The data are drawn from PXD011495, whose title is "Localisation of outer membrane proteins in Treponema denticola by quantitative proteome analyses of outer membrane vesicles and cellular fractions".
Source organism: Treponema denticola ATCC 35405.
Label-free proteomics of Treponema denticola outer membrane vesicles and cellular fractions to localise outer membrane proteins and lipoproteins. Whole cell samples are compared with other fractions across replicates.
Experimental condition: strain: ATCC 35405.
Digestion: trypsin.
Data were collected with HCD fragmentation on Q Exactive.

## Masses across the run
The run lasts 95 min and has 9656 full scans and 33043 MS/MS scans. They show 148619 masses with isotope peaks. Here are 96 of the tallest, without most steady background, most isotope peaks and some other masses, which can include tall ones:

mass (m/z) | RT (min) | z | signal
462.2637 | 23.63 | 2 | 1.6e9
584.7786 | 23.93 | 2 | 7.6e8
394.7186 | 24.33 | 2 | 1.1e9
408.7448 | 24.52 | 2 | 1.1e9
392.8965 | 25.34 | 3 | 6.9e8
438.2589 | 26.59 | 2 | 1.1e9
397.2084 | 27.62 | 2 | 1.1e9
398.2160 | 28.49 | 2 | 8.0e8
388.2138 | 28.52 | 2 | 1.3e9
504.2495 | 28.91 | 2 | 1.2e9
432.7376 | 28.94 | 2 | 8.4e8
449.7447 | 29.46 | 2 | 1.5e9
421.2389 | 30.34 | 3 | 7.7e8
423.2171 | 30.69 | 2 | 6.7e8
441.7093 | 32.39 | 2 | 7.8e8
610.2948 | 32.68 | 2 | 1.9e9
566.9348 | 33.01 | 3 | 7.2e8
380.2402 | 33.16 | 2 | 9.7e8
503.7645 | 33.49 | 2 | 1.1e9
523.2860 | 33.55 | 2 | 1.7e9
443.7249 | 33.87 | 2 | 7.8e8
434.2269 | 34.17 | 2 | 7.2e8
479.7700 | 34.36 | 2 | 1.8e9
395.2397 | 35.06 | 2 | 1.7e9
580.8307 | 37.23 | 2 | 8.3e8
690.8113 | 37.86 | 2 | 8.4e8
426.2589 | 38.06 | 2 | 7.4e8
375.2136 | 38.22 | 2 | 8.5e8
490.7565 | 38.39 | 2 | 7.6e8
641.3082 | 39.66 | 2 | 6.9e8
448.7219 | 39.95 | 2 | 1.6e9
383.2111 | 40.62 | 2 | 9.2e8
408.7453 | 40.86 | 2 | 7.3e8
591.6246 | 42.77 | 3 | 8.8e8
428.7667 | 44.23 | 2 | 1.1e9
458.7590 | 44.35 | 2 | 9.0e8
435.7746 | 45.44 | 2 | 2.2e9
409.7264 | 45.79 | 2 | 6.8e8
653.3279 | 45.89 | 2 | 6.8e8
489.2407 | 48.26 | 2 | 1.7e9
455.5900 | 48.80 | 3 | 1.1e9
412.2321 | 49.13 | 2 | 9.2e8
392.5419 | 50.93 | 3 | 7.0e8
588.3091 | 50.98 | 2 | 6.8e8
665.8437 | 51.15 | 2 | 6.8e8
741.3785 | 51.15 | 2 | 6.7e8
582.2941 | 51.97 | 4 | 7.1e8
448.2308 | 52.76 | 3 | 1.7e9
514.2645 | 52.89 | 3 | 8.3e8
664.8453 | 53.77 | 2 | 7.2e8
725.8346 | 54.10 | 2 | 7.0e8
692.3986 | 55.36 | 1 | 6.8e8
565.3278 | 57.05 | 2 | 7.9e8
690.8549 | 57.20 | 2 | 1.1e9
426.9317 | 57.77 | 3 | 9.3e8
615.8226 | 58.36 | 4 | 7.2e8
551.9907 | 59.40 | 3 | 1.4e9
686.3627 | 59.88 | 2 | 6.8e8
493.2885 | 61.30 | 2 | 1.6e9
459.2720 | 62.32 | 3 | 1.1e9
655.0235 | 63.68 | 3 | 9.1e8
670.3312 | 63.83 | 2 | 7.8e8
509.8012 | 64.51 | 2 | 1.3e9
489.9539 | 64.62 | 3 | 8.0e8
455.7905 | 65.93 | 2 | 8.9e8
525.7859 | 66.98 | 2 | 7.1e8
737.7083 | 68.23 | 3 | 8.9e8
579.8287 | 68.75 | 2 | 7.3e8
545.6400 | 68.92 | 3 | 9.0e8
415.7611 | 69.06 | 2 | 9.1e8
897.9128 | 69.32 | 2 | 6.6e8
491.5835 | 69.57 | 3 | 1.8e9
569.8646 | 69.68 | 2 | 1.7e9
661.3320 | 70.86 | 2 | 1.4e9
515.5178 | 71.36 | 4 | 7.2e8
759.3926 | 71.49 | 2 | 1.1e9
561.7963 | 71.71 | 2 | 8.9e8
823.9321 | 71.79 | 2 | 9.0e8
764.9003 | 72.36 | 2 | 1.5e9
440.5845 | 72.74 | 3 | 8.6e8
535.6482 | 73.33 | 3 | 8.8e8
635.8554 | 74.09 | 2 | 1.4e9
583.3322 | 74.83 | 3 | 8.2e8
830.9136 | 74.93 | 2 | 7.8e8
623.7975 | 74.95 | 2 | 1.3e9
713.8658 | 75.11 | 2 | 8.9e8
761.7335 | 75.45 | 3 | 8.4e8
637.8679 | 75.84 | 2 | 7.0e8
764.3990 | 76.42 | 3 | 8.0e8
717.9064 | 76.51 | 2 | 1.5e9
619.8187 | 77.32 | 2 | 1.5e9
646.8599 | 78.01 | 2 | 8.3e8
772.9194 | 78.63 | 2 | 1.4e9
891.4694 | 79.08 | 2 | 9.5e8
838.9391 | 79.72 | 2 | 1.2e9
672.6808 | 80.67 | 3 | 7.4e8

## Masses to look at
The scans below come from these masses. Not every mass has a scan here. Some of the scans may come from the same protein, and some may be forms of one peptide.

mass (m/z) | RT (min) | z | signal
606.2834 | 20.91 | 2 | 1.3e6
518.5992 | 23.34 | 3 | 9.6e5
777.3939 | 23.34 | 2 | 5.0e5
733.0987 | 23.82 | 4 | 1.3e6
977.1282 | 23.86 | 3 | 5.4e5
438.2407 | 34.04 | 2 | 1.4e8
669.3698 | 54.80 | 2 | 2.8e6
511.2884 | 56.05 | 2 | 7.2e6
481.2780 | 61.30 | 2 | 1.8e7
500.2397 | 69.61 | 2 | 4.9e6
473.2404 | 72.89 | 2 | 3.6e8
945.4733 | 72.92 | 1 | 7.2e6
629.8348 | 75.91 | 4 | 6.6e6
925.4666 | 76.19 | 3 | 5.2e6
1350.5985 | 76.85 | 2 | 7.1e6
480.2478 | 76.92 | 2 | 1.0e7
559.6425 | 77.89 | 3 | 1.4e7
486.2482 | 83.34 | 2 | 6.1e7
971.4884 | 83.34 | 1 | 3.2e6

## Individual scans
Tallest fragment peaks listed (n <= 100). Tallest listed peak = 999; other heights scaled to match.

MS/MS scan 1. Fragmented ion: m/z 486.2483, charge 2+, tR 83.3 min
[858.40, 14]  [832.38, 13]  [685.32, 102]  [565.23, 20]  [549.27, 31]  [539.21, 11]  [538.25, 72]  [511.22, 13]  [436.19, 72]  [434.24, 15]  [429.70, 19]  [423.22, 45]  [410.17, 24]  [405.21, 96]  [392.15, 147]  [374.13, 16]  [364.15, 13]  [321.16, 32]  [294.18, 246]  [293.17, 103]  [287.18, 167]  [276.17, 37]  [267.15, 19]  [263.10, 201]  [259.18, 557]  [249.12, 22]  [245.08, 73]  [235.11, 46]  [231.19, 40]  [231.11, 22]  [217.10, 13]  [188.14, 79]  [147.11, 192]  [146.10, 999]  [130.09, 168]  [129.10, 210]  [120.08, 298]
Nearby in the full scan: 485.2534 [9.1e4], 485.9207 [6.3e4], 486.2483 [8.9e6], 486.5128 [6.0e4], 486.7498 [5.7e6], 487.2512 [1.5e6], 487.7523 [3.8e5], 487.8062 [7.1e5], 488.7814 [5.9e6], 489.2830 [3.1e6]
Best candidate: (+26)-IFFDEFK (85%)
From: Flagellar filament outer layer protein FlaA, putative (TDE_1408, Q73MU9)
Assignments: [(147.11, "y1"), (294.18, "y2"), (423.22, "y3"), (538.25, "y4"), (685.32, "y5"), (832.38, "y6"), (287.18, "b2"), (434.24, "b3"), (549.27, "b4"), (129.10, "y1-H2O"), (130.09, "y1-NH3"), (276.17, "y2-H2O"), (405.21, "y3-H2O"), (259.18, "a2"), (235.11, "int FD-CO"), (245.08, "int DE"), (263.10, "int FD"), (374.13, "int FDE-H2O"), (392.15, "int FDE"), (410.17, "int FFD"), (120.08, "imm. F")]

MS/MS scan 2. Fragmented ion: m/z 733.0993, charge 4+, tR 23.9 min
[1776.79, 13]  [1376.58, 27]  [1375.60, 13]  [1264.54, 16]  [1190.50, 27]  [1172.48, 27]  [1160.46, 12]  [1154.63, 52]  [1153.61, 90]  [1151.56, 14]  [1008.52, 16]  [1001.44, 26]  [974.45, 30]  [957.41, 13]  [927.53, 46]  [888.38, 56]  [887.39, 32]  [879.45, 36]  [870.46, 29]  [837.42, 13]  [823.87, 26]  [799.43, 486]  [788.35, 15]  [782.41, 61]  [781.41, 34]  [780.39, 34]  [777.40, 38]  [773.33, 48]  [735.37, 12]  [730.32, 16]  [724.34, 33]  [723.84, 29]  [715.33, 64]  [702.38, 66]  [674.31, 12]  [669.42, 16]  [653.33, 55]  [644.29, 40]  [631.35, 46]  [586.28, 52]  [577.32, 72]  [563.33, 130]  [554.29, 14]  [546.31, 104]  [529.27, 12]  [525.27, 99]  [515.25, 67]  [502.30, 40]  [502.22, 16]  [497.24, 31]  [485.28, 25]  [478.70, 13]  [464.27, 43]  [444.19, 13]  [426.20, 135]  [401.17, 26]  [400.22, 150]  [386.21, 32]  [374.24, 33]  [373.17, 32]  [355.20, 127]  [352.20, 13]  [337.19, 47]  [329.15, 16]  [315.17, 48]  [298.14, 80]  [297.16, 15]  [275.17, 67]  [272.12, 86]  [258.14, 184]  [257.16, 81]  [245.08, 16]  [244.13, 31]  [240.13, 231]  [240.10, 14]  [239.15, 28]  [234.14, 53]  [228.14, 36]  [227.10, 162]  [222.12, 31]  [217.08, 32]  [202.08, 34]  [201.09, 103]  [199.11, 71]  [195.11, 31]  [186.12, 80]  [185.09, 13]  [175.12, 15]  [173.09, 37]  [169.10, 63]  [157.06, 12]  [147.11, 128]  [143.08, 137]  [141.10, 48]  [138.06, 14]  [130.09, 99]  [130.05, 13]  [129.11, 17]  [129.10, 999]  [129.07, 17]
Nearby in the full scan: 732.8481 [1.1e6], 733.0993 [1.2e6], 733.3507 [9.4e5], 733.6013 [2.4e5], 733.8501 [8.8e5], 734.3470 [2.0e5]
Best candidate: AAEKDEENSSEGKAEAEPEKPAEQVQK isolated at M+1 (99%)
From: GerMN domain-containing protein (TDE_2081, Q73KY6)
Assignments: [(147.11, "y1"), (275.17, "y2"), (374.24, "y3"), (502.30, "y4"), (631.35, "y5"), (702.38, "y6"), (799.43, "y7"), (927.53, "y8"), (464.27, "y8++"), (1153.61, "y10"), (577.32, "y10++"), (777.40, "y14++"), (143.08, "b2"), (272.12, "b3"), (400.22, "b4"), (515.25, "b5"), (644.29, "b6"), (773.33, "b7"), (887.39, "b8"), (444.19, "b8++"), (1190.50, "b11"), (1375.60, "b13"), (788.35, "b15++"), (823.87, "b16++"), (888.38, "b17++"), (1001.44, "b19++"), (129.10, "y1-H2O"), (130.09, "y1-NH3"), (257.16, "y2-H2O"), (258.14, "y2-NH3"), (485.28, "y4-NH3"), (781.41, "y7-H2O"), (782.41, "y7-NH3"), (497.24, "b5-H2O"), (478.70, "b9-H2O++"), (1172.48, "b11-H2O"), (244.13, "a3"), (297.16, "int EGK-H2O"), (298.14, "int AEP"), (315.17, "int EGK"), (329.15, "int AEQ"), (337.19, "int PEK-H2O"), (355.20, "int PEK"), (373.17, "int EKD"), (386.21, "int EGKA"), (401.17, "int AEAE"), (426.20, "int PAEQ"), (525.27, "int PAEQV")]

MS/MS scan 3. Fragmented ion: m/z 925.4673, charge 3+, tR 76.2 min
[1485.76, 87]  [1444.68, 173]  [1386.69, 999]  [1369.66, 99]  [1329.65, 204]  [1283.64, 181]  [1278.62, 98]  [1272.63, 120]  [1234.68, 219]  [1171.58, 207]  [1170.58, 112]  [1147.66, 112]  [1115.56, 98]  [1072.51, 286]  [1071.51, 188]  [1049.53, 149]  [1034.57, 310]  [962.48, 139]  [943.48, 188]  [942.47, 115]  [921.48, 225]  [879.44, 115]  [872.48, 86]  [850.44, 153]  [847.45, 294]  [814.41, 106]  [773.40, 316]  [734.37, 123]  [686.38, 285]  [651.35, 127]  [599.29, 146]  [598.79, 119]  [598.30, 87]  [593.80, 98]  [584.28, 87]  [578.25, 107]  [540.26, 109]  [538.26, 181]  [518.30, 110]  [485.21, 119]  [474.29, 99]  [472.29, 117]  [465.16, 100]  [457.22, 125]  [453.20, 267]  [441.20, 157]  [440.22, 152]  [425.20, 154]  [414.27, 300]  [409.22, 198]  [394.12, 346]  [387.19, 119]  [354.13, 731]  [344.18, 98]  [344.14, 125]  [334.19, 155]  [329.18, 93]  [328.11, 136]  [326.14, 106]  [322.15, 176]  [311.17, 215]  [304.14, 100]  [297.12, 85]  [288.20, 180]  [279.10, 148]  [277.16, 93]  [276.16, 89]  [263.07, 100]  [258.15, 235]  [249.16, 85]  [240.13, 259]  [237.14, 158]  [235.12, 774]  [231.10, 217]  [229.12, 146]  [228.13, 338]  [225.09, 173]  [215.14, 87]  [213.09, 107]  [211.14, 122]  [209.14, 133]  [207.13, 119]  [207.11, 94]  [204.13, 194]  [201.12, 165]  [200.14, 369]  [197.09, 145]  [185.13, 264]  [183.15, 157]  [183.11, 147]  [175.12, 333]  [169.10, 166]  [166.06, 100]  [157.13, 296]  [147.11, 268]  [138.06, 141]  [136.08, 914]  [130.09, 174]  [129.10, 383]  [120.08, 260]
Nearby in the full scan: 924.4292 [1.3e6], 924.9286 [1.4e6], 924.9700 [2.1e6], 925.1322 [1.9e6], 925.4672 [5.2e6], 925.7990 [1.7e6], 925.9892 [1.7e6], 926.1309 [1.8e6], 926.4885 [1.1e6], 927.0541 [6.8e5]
Best candidate: LAYDDILYSPHVPNNVDLSETELR isolated at M+1 (90%)
From: Acetyl hydrolase, putative (TDE_2263, Q73KF5)
Assignments: [(175.12, "y1"), (288.20, "y2"), (518.30, "y4"), (734.37, "y6"), (847.45, "y7"), (962.48, "y8"), (1386.69, "y12"), (1485.76, "y13"), (185.13, "b2"), (578.25, "b5"), (157.13, "a2"), (304.14, "int SPH-H2O"), (311.17, "int VPN"), (322.15, "int SPH"), (334.19, "int PHV"), (344.14, "int DDI"), (344.18, "int TEL"), (394.12, "int YDD"), (465.16, "int AYDD"), (485.21, "int YSPH"), (136.08, "imm. Y")]

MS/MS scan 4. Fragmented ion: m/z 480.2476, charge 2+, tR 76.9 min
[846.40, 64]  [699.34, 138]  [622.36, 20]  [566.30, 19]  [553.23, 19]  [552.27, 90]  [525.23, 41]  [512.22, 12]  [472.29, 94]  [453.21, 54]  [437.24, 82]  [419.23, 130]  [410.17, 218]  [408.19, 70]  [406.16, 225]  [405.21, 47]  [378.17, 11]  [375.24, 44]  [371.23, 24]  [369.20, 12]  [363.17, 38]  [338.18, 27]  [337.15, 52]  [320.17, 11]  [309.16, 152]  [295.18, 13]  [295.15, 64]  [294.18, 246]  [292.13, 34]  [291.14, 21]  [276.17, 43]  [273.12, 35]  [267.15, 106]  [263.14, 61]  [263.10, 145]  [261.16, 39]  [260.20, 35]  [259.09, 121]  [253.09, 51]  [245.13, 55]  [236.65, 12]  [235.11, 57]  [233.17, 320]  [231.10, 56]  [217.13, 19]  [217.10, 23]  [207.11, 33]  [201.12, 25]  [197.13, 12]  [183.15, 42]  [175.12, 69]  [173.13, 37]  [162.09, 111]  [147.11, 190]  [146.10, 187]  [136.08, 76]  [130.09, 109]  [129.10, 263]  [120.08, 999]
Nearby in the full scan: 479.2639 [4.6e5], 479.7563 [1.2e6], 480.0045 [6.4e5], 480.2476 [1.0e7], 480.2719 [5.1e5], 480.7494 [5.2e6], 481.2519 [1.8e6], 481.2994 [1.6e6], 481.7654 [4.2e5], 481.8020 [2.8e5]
Best candidate: IFFDE(me)FK (90%)
From: Flagellar filament outer layer protein FlaA, putative (TDE_1408, Q73MU9)
Assignments: [(147.11, "y1"), (294.18, "y2"), (437.24, "y3"), (552.27, "y4"), (699.34, "y5"), (846.40, "y6"), (261.16, "b2"), (129.10, "y1-H2O"), (130.09, "y1-NH3"), (276.17, "y2-H2O"), (419.23, "y3-H2O"), (233.17, "a2"), (231.10, "int DE(me)-CO"), (235.11, "int FD-CO"), (259.09, "int DE(me)"), (263.10, "int FD"), (263.14, "int E(me)F-CO"), (267.15, "int FF-CO"), (273.12, "int E(me)F-H2O"), (291.14, "int E(me)F"), (295.15, "int FF"), (406.16, "int FDE(me)"), (410.17, "int FFD"), (553.23, "int FFDE(me)"), (120.08, "imm. F")]

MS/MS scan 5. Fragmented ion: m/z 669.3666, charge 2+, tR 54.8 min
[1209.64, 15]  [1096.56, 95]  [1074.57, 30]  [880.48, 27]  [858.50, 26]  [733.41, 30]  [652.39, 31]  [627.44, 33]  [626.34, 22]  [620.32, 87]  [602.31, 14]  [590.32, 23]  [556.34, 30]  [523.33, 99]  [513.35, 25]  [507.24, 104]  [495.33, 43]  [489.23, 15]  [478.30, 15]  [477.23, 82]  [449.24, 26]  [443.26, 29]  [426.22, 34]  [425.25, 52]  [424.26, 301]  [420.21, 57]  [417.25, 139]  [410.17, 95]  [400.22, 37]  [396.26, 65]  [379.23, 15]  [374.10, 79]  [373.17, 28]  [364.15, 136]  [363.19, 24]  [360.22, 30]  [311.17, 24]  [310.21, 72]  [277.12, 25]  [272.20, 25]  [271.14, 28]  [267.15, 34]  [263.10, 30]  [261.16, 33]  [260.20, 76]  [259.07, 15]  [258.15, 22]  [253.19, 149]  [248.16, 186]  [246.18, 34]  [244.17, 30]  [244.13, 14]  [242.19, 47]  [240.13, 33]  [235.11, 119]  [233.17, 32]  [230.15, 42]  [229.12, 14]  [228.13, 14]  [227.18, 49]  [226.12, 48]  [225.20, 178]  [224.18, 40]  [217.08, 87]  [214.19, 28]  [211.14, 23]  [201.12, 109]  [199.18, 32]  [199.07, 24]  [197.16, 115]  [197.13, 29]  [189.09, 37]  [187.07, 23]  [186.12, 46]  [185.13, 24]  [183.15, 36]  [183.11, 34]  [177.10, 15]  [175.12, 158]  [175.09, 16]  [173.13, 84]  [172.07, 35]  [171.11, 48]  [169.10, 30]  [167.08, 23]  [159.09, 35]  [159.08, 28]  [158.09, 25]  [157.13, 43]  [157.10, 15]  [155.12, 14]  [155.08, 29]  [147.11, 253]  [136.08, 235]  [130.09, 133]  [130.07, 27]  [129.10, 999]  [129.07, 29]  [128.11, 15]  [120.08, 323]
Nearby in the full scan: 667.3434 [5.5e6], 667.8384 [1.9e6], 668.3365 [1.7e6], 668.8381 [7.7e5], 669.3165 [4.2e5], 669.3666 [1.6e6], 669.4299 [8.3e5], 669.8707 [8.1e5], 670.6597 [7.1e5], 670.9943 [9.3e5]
Best candidate: KISEFILSGDTK (90%)
From: Acetyl hydrolase, putative (TDE_2263, Q73KF5)
Assignments: [(147.11, "y1"), (248.16, "y2"), (363.19, "y3"), (420.21, "y4"), (507.24, "y5"), (620.32, "y6"), (733.41, "y7"), (880.48, "y8"), (1096.56, "y10"), (1209.64, "y11"), (242.19, "b2"), (129.10, "y1-H2O"), (130.09, "y1-NH3"), (230.15, "y2-H2O"), (489.23, "y5-H2O"), (602.31, "y6-H2O"), (224.18, "b2-H2O"), (214.19, "a2"), (240.13, "int LSG-H2O"), (258.15, "int LSG"), (364.15, "int SEF"), (373.17, "int LSGD"), (477.23, "int ISEF"), (120.08, "imm. F")]

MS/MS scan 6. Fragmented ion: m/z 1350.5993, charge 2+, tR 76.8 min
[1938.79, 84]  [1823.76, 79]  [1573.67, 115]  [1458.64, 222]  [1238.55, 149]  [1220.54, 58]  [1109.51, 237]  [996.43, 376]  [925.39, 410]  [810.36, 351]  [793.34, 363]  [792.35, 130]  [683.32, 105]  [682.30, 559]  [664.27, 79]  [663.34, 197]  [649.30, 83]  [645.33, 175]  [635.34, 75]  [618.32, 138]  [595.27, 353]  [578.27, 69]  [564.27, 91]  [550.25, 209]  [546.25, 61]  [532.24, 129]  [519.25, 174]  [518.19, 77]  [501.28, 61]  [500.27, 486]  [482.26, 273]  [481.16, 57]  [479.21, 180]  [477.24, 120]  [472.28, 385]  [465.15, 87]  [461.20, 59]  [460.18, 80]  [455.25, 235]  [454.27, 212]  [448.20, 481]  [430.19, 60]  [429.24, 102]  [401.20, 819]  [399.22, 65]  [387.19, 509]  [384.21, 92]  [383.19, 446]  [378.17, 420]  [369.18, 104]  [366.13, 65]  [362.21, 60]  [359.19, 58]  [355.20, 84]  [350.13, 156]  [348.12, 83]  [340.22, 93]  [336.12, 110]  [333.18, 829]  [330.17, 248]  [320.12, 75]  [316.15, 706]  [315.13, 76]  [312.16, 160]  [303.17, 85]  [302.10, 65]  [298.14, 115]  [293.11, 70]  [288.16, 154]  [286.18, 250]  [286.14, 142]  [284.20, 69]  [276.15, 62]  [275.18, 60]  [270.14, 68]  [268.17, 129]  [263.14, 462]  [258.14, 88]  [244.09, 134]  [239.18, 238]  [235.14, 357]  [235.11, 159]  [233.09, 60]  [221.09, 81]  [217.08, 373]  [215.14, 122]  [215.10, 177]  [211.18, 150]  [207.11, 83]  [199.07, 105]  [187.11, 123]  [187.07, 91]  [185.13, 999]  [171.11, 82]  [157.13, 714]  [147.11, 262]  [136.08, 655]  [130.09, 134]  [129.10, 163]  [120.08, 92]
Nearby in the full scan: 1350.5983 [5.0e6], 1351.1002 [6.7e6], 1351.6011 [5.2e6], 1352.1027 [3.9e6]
Best candidate: ALTDVYVDSYDGYELADQSFDGEK (99%)
From: Flagellar filament outer layer protein FlaA, putative (TDE_1408, Q73MU9)
Assignments: [(147.11, "y1"), (276.15, "y2"), (333.18, "y3"), (448.20, "y4"), (595.27, "y5"), (682.30, "y6"), (810.36, "y7"), (925.39, "y8"), (996.43, "y9"), (1109.51, "y10"), (1238.55, "y11"), (1458.64, "y13"), (1573.67, "y14"), (1823.76, "y16"), (1938.79, "y17"), (185.13, "b2"), (286.18, "b3"), (401.20, "b4"), (500.27, "b5"), (663.34, "b6"), (129.10, "y1-H2O"), (130.09, "y1-NH3"), (258.14, "y2-H2O"), (316.15, "y3-NH3"), (430.19, "y4-H2O"), (792.35, "y7-H2O"), (793.34, "y7-NH3"), (1220.54, "y11-H2O"), (268.17, "b3-H2O"), (383.19, "b4-H2O"), (482.26, "b5-H2O"), (645.33, "b6-H2O"), (157.13, "a2"), (472.28, "a5"), (635.34, "a6"), (187.07, "int AD"), (187.11, "int DV-CO"), (199.07, "int TD-H2O"), (207.11, "int SF-CO"), (215.10, "int DV"), (215.14, "int LT"), (217.08, "int TD"), (221.09, "int GY"), (235.11, "int SF"), (235.14, "int VY-CO"), (244.09, "int DQ"), (263.14, "int VY"), (293.11, "int YE"), (302.10, "int DGE"), (312.16, "int LTD-H2O"), (315.13, "int ADQ"), (320.12, "int FDG"), (330.17, "int LTD"), (336.12, "int YDG"), (348.12, "int DSY-H2O"), (350.13, "int GYE"), (362.21, "int VYV"), (366.13, "int DSY"), (378.17, "int DVY"), (477.24, "int DVYV"), (479.21, "int TDVY"), (481.16, "int DSYD"), (120.08, "imm. F"), (136.08, "imm. Y")]

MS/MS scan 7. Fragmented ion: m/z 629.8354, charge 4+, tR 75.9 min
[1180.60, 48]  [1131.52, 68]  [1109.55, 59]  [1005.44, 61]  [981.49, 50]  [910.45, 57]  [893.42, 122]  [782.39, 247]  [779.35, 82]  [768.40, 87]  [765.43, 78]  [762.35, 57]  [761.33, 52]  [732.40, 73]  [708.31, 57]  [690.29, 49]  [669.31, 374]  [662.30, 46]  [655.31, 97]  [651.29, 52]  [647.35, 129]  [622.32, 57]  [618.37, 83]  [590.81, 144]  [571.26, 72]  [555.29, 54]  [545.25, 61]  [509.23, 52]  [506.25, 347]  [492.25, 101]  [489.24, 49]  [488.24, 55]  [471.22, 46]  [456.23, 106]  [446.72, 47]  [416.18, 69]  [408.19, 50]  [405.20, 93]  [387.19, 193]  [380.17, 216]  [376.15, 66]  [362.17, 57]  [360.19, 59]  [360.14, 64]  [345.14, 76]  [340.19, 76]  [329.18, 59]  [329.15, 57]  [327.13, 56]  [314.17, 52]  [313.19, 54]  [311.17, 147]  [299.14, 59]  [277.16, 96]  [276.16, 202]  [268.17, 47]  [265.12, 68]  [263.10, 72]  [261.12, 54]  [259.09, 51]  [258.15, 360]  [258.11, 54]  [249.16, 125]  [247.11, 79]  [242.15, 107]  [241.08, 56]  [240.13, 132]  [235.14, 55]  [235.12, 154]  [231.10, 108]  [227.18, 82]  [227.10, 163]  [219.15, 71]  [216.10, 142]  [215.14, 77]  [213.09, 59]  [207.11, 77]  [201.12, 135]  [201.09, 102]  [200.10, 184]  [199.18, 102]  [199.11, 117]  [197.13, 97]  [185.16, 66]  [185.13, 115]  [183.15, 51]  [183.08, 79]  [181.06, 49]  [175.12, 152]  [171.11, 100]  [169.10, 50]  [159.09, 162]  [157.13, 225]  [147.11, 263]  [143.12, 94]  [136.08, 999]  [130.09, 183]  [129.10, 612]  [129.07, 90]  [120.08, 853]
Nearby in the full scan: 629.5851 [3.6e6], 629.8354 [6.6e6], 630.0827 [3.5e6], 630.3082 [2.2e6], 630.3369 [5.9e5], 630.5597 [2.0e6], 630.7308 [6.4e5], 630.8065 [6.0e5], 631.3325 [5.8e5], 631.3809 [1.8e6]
Best candidate: KKDFVFSQEALLGAAQLYTEEK isolated at M+1 (99%)
From: Acetyl hydrolase, putative (TDE_2263, Q73KF5)
Assignments: [(147.11, "y1"), (276.16, "y2"), (405.20, "y3"), (506.25, "y4"), (669.31, "y5"), (782.39, "y6"), (910.45, "y7"), (981.49, "y8"), (768.40, "y14++"), (129.10, "b2++"), (618.37, "b5"), (765.43, "b6"), (1109.55, "b9"), (555.29, "b9++"), (1180.60, "b10"), (590.81, "b10++"), (647.35, "b11++"), (732.40, "b13++"), (130.09, "y1-NH3"), (258.15, "y2-H2O"), (387.19, "y3-H2O"), (488.24, "y4-H2O"), (651.29, "y5-H2O"), (893.42, "y7-NH3"), (446.72, "y7-H2O++"), (129.07, "int GA"), (143.12, "int LG-CO"), (157.13, "int AL-CO"), (171.11, "int LG"), (183.08, "int EA-H2O"), (185.13, "int AL"), (199.18, "int LL-CO"), (200.10, "int AQ"), (201.09, "int EA"), (213.09, "int TE-H2O"), (216.10, "int SQ"), (227.18, "int LL"), (231.10, "int TE"), (241.08, "int EE-H2O"), (242.15, "int QL"), (247.11, "int YT-H2O"), (249.16, "int LY-CO"), (258.11, "int QE"), (259.09, "int EE"), (263.10, "int DF"), (265.12, "int YT"), (277.16, "int LY"), (313.19, "int AQL"), (314.17, "int EAL"), (327.13, "int SQE-H2O"), (329.15, "int QEA"), (345.14, "int SQE"), (360.14, "int TEE"), (362.17, "int DFV"), (416.18, "int SQEA"), (120.08, "imm. F"), (136.08, "imm. Y")]

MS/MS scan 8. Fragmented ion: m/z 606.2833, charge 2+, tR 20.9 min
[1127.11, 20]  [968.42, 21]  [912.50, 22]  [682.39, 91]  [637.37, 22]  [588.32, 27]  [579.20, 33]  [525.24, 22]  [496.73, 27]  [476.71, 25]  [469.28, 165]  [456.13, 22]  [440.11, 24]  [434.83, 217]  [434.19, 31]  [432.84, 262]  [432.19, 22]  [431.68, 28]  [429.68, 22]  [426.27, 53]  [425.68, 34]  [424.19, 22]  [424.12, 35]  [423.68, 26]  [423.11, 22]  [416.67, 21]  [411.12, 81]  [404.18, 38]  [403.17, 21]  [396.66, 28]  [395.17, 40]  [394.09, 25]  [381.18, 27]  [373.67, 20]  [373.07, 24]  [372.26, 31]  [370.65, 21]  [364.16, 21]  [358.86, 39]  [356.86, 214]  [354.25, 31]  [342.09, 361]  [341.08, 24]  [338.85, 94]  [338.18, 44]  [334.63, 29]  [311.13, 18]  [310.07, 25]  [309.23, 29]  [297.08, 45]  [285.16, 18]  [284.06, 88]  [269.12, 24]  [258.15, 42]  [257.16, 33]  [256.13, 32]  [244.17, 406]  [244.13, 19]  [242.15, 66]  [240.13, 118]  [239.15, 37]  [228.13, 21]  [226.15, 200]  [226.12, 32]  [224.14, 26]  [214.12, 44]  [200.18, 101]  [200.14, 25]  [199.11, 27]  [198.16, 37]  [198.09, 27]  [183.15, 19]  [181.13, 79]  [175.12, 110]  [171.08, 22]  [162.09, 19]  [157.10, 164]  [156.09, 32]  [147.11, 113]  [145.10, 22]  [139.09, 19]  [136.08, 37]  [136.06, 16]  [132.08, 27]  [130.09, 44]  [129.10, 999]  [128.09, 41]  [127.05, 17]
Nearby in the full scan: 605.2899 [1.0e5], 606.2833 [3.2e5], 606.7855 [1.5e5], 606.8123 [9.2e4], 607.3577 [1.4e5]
Best candidate: no peptide assigned

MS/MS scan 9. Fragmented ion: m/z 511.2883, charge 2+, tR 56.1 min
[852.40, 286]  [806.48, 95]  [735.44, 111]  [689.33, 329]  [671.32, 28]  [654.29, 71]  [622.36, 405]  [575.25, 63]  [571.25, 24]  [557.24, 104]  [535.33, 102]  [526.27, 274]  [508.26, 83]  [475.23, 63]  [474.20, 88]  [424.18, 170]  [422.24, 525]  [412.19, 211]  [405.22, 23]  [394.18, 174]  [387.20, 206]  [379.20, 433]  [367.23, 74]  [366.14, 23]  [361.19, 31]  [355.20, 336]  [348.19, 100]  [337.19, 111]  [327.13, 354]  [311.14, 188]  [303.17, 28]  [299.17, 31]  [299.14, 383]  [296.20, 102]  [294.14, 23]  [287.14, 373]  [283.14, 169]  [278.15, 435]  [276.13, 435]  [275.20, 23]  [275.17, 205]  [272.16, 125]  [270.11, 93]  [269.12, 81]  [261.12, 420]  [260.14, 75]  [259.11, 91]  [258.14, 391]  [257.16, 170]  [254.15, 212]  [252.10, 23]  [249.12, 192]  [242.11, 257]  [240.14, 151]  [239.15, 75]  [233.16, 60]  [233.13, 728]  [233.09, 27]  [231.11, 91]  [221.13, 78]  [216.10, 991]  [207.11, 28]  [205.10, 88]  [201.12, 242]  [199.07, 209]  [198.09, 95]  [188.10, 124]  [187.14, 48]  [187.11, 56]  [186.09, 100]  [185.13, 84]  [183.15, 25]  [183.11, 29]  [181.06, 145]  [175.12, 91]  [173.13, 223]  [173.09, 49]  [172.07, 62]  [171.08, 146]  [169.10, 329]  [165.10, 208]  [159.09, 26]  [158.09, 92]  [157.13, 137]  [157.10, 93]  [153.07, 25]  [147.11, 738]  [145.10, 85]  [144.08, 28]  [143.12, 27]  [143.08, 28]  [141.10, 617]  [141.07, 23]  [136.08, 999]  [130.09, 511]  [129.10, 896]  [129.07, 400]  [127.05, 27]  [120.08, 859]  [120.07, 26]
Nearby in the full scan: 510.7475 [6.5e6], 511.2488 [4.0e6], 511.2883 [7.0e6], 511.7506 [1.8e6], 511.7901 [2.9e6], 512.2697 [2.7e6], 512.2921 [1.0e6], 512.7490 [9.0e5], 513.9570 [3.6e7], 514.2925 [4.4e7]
Best candidate: TNAISIFQK (99%)
From: GerMN domain-containing protein (TDE_2081, Q73KY6)
Assignments: [(147.11, "y1"), (275.17, "y2"), (422.24, "y3"), (535.33, "y4"), (622.36, "y5"), (735.44, "y6"), (806.48, "y7"), (216.10, "b2"), (287.14, "b3"), (129.10, "y1-H2O"), (130.09, "y1-NH3"), (257.16, "y2-H2O"), (258.14, "y2-NH3"), (405.22, "y3-NH3"), (303.17, "y5-NH3++"), (198.09, "b2-H2O"), (199.07, "b2-NH3"), (269.12, "b3-H2O"), (270.11, "b3-NH3"), (188.10, "a2"), (254.15, "int AIS-H2O"), (272.16, "int AIS"), (299.17, "int NAI"), (348.19, "int SIF"), (120.08, "imm. F")]

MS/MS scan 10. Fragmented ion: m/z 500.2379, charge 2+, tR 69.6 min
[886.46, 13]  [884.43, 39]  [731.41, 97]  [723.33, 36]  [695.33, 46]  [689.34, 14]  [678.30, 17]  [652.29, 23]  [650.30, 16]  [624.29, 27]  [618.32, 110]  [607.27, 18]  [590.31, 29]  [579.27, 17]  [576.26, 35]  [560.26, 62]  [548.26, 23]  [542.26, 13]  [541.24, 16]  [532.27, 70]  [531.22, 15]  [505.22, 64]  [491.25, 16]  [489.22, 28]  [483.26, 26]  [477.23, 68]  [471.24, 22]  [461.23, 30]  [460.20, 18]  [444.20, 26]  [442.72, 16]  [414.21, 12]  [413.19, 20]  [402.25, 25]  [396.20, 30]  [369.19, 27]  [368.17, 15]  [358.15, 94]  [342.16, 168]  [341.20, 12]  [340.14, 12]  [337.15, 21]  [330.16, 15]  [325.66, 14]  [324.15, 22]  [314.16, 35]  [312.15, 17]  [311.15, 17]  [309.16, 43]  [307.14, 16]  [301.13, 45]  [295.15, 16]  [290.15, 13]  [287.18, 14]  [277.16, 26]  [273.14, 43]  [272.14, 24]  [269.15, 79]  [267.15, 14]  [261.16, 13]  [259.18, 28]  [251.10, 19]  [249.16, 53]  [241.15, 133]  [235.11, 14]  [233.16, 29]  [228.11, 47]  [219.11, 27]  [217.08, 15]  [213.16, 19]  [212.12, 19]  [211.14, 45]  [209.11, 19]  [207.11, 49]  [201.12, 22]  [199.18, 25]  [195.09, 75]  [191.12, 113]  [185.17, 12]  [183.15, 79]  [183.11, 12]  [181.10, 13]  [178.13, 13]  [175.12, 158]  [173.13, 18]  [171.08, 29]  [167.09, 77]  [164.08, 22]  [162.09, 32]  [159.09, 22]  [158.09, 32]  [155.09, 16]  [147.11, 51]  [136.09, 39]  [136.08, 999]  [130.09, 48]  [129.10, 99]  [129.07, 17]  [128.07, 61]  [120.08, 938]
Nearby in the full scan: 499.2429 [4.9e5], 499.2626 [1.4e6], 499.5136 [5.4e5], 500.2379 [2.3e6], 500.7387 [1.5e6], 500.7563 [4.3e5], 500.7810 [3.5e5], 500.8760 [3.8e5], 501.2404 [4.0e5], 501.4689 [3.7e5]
Best candidate: not identified

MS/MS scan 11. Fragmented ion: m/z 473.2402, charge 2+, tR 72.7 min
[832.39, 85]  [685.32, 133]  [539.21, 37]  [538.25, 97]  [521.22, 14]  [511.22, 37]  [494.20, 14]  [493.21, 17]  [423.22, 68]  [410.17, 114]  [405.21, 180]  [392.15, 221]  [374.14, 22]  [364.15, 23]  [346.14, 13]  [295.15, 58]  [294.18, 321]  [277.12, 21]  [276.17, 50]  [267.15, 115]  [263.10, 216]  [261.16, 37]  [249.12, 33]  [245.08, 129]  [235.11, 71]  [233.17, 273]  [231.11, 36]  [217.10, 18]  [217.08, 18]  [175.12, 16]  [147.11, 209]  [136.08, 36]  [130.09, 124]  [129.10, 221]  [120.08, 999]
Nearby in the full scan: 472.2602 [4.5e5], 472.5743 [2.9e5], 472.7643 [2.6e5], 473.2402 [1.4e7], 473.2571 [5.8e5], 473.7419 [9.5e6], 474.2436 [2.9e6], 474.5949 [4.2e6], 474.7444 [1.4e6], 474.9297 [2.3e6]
Against scan 4, the neutral mass is about 14.01 Da lighter. Recurring here: that scan's b2, y1 and y2. Shifted by that mass: scan 4's y3 to 423.22, y4 to 538.25, y5 to 685.32, y6 to 832.39.
Best candidate: IFFDEFK (99%)
From: Flagellar filament outer layer protein FlaA, putative (TDE_1408, Q73MU9)
Assignments: [(147.11, "y1"), (294.18, "y2"), (423.22, "y3"), (538.25, "y4"), (685.32, "y5"), (832.39, "y6"), (261.16, "b2"), (129.10, "y1-H2O"), (130.09, "y1-NH3"), (276.17, "y2-H2O"), (405.21, "y3-H2O"), (521.22, "y4-NH3"), (233.17, "a2"), (217.08, "int DE-CO"), (235.11, "int FD-CO"), (245.08, "int DE"), (249.12, "int EF-CO"), (263.10, "int FD"), (267.15, "int FF-CO"), (277.12, "int EF"), (295.15, "int FF"), (374.14, "int FDE-H2O"), (392.15, "int FDE"), (410.17, "int FFD"), (120.08, "imm. F")]

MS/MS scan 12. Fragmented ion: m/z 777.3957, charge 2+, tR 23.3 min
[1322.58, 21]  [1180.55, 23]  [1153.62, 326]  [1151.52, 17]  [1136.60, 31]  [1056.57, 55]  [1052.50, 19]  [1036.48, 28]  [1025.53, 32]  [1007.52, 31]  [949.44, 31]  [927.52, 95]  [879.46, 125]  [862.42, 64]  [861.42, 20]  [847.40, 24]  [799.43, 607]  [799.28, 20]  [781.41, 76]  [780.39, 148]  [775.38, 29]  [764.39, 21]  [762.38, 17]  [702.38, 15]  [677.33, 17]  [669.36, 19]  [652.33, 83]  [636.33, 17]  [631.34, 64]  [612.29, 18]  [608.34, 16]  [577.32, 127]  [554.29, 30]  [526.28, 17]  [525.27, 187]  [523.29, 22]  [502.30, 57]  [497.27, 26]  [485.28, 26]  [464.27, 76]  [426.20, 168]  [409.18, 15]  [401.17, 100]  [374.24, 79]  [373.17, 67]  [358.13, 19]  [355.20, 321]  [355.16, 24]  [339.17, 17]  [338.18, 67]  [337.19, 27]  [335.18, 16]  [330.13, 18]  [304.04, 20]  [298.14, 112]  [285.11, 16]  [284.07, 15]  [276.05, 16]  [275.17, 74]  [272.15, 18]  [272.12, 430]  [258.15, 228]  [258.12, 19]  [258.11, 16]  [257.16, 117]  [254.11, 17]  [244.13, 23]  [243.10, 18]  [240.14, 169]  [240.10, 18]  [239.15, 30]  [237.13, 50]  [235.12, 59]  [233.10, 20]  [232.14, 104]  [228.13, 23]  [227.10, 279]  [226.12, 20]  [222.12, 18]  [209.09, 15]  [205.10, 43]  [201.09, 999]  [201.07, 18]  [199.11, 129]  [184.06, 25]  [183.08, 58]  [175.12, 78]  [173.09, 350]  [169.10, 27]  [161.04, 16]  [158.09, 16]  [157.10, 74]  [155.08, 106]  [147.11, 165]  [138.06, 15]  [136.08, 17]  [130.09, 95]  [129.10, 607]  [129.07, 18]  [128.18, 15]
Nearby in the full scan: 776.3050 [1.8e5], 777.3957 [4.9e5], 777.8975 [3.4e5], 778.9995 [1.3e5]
Best candidate: AEAEPEKPAEQVQK (99%)
From: GerMN domain-containing protein (TDE_2081, Q73KY6)
Assignments: [(147.11, "y1"), (275.17, "y2"), (374.24, "y3"), (502.30, "y4"), (631.34, "y5"), (702.38, "y6"), (799.43, "y7"), (927.52, "y8"), (464.27, "y8++"), (1056.57, "y9"), (1153.62, "y10"), (577.32, "y10++"), (201.09, "b2"), (272.12, "b3"), (401.17, "b4"), (1052.50, "b10"), (1180.55, "b11"), (129.10, "y1-H2O"), (130.09, "y1-NH3"), (257.16, "y2-H2O"), (258.15, "y2-NH3"), (485.28, "y4-NH3"), (781.41, "y7-H2O"), (1136.60, "y10-NH3"), (183.08, "b2-H2O"), (254.11, "b3-H2O"), (173.09, "a2"), (244.13, "a3"), (373.17, "a4"), (169.10, "int PA"), (199.11, "int EP-CO"), (209.09, "int EP-H2O"), (227.10, "int EP"), (228.13, "int QV"), (240.10, "int EQ-H2O"), (258.11, "int EQ"), (298.14, "int AEP"), (330.13, "int EAE"), (337.19, "int PEK-H2O"), (355.20, "int PEK"), (426.20, "int PAEQ"), (525.27, "int PAEQV"), (652.33, "int PEKPAE")]

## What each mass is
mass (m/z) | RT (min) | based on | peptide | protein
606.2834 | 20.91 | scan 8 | unknown | -
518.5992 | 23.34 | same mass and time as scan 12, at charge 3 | AEAEPEKPAEQVQK | GerMN domain-containing protein (Q73KY6)
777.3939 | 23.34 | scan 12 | AEAEPEKPAEQVQK | GerMN domain-containing protein (Q73KY6)
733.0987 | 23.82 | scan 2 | AAEKDEENSSEGKAEAEPEKPAEQVQK isolated at M+1 | GerMN domain-containing protein (Q73KY6)
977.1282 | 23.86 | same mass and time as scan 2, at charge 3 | AAEKDEENSSEGKAEAEPEKPAEQVQK isolated at M+1 | GerMN domain-containing protein (Q73KY6)
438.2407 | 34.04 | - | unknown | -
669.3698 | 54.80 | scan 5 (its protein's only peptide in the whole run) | KISEFILSGDTK | Acetyl hydrolase, putative (Q73KF5) (rests on one peptide)
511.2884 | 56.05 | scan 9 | TNAISIFQK | GerMN domain-containing protein (Q73KY6)
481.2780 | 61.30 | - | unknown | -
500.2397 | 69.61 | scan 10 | unknown | -
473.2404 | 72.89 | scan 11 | IFFDEFK | Flagellar filament outer layer protein FlaA, putative (Q73MU9)
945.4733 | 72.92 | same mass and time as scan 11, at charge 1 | IFFDEFK | Flagellar filament outer layer protein FlaA, putative (Q73MU9)
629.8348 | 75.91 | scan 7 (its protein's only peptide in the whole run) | KKDFVFSQEALLGAAQLYTEEK isolated at M+1 | Acetyl hydrolase, putative (Q73KF5) (rests on one peptide)
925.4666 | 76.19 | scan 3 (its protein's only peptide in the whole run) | LAYDDILYSPHVPNNVDLSETELR isolated at M+1 | Acetyl hydrolase, putative (Q73KF5) (rests on one peptide)
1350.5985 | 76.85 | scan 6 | ALTDVYVDSYDGYELADQSFDGEK | Flagellar filament outer layer protein FlaA, putative (Q73MU9)
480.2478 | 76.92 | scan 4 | IFFDE(me)FK | Flagellar filament outer layer protein FlaA, putative (Q73MU9)
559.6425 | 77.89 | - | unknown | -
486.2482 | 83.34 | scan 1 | (+26)-IFFDEFK | Flagellar filament outer layer protein FlaA, putative (Q73MU9)
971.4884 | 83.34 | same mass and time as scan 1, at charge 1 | (+26)-IFFDEFK | Flagellar filament outer layer protein FlaA, putative (Q73MU9)

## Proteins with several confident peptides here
- Scans 1, 4, 6 and 11: 2 peptides of Flagellar filament outer layer protein FlaA, putative (TDE_1408, Q73MU9). These scans cover residues 204-234 of its 236 residues.
- Scans 2, 9 and 12: 3 peptides of GerMN domain-containing protein (TDE_2081, Q73KY6). These scans cover residues 38-46 and 71-97 of its 306 residues.
- Scans 3, 5 and 7: 3 peptides of Acetyl hydrolase, putative (TDE_2263, Q73KF5). These scans cover residues 31-54, 192-213 and 293-304 of its 304 residues.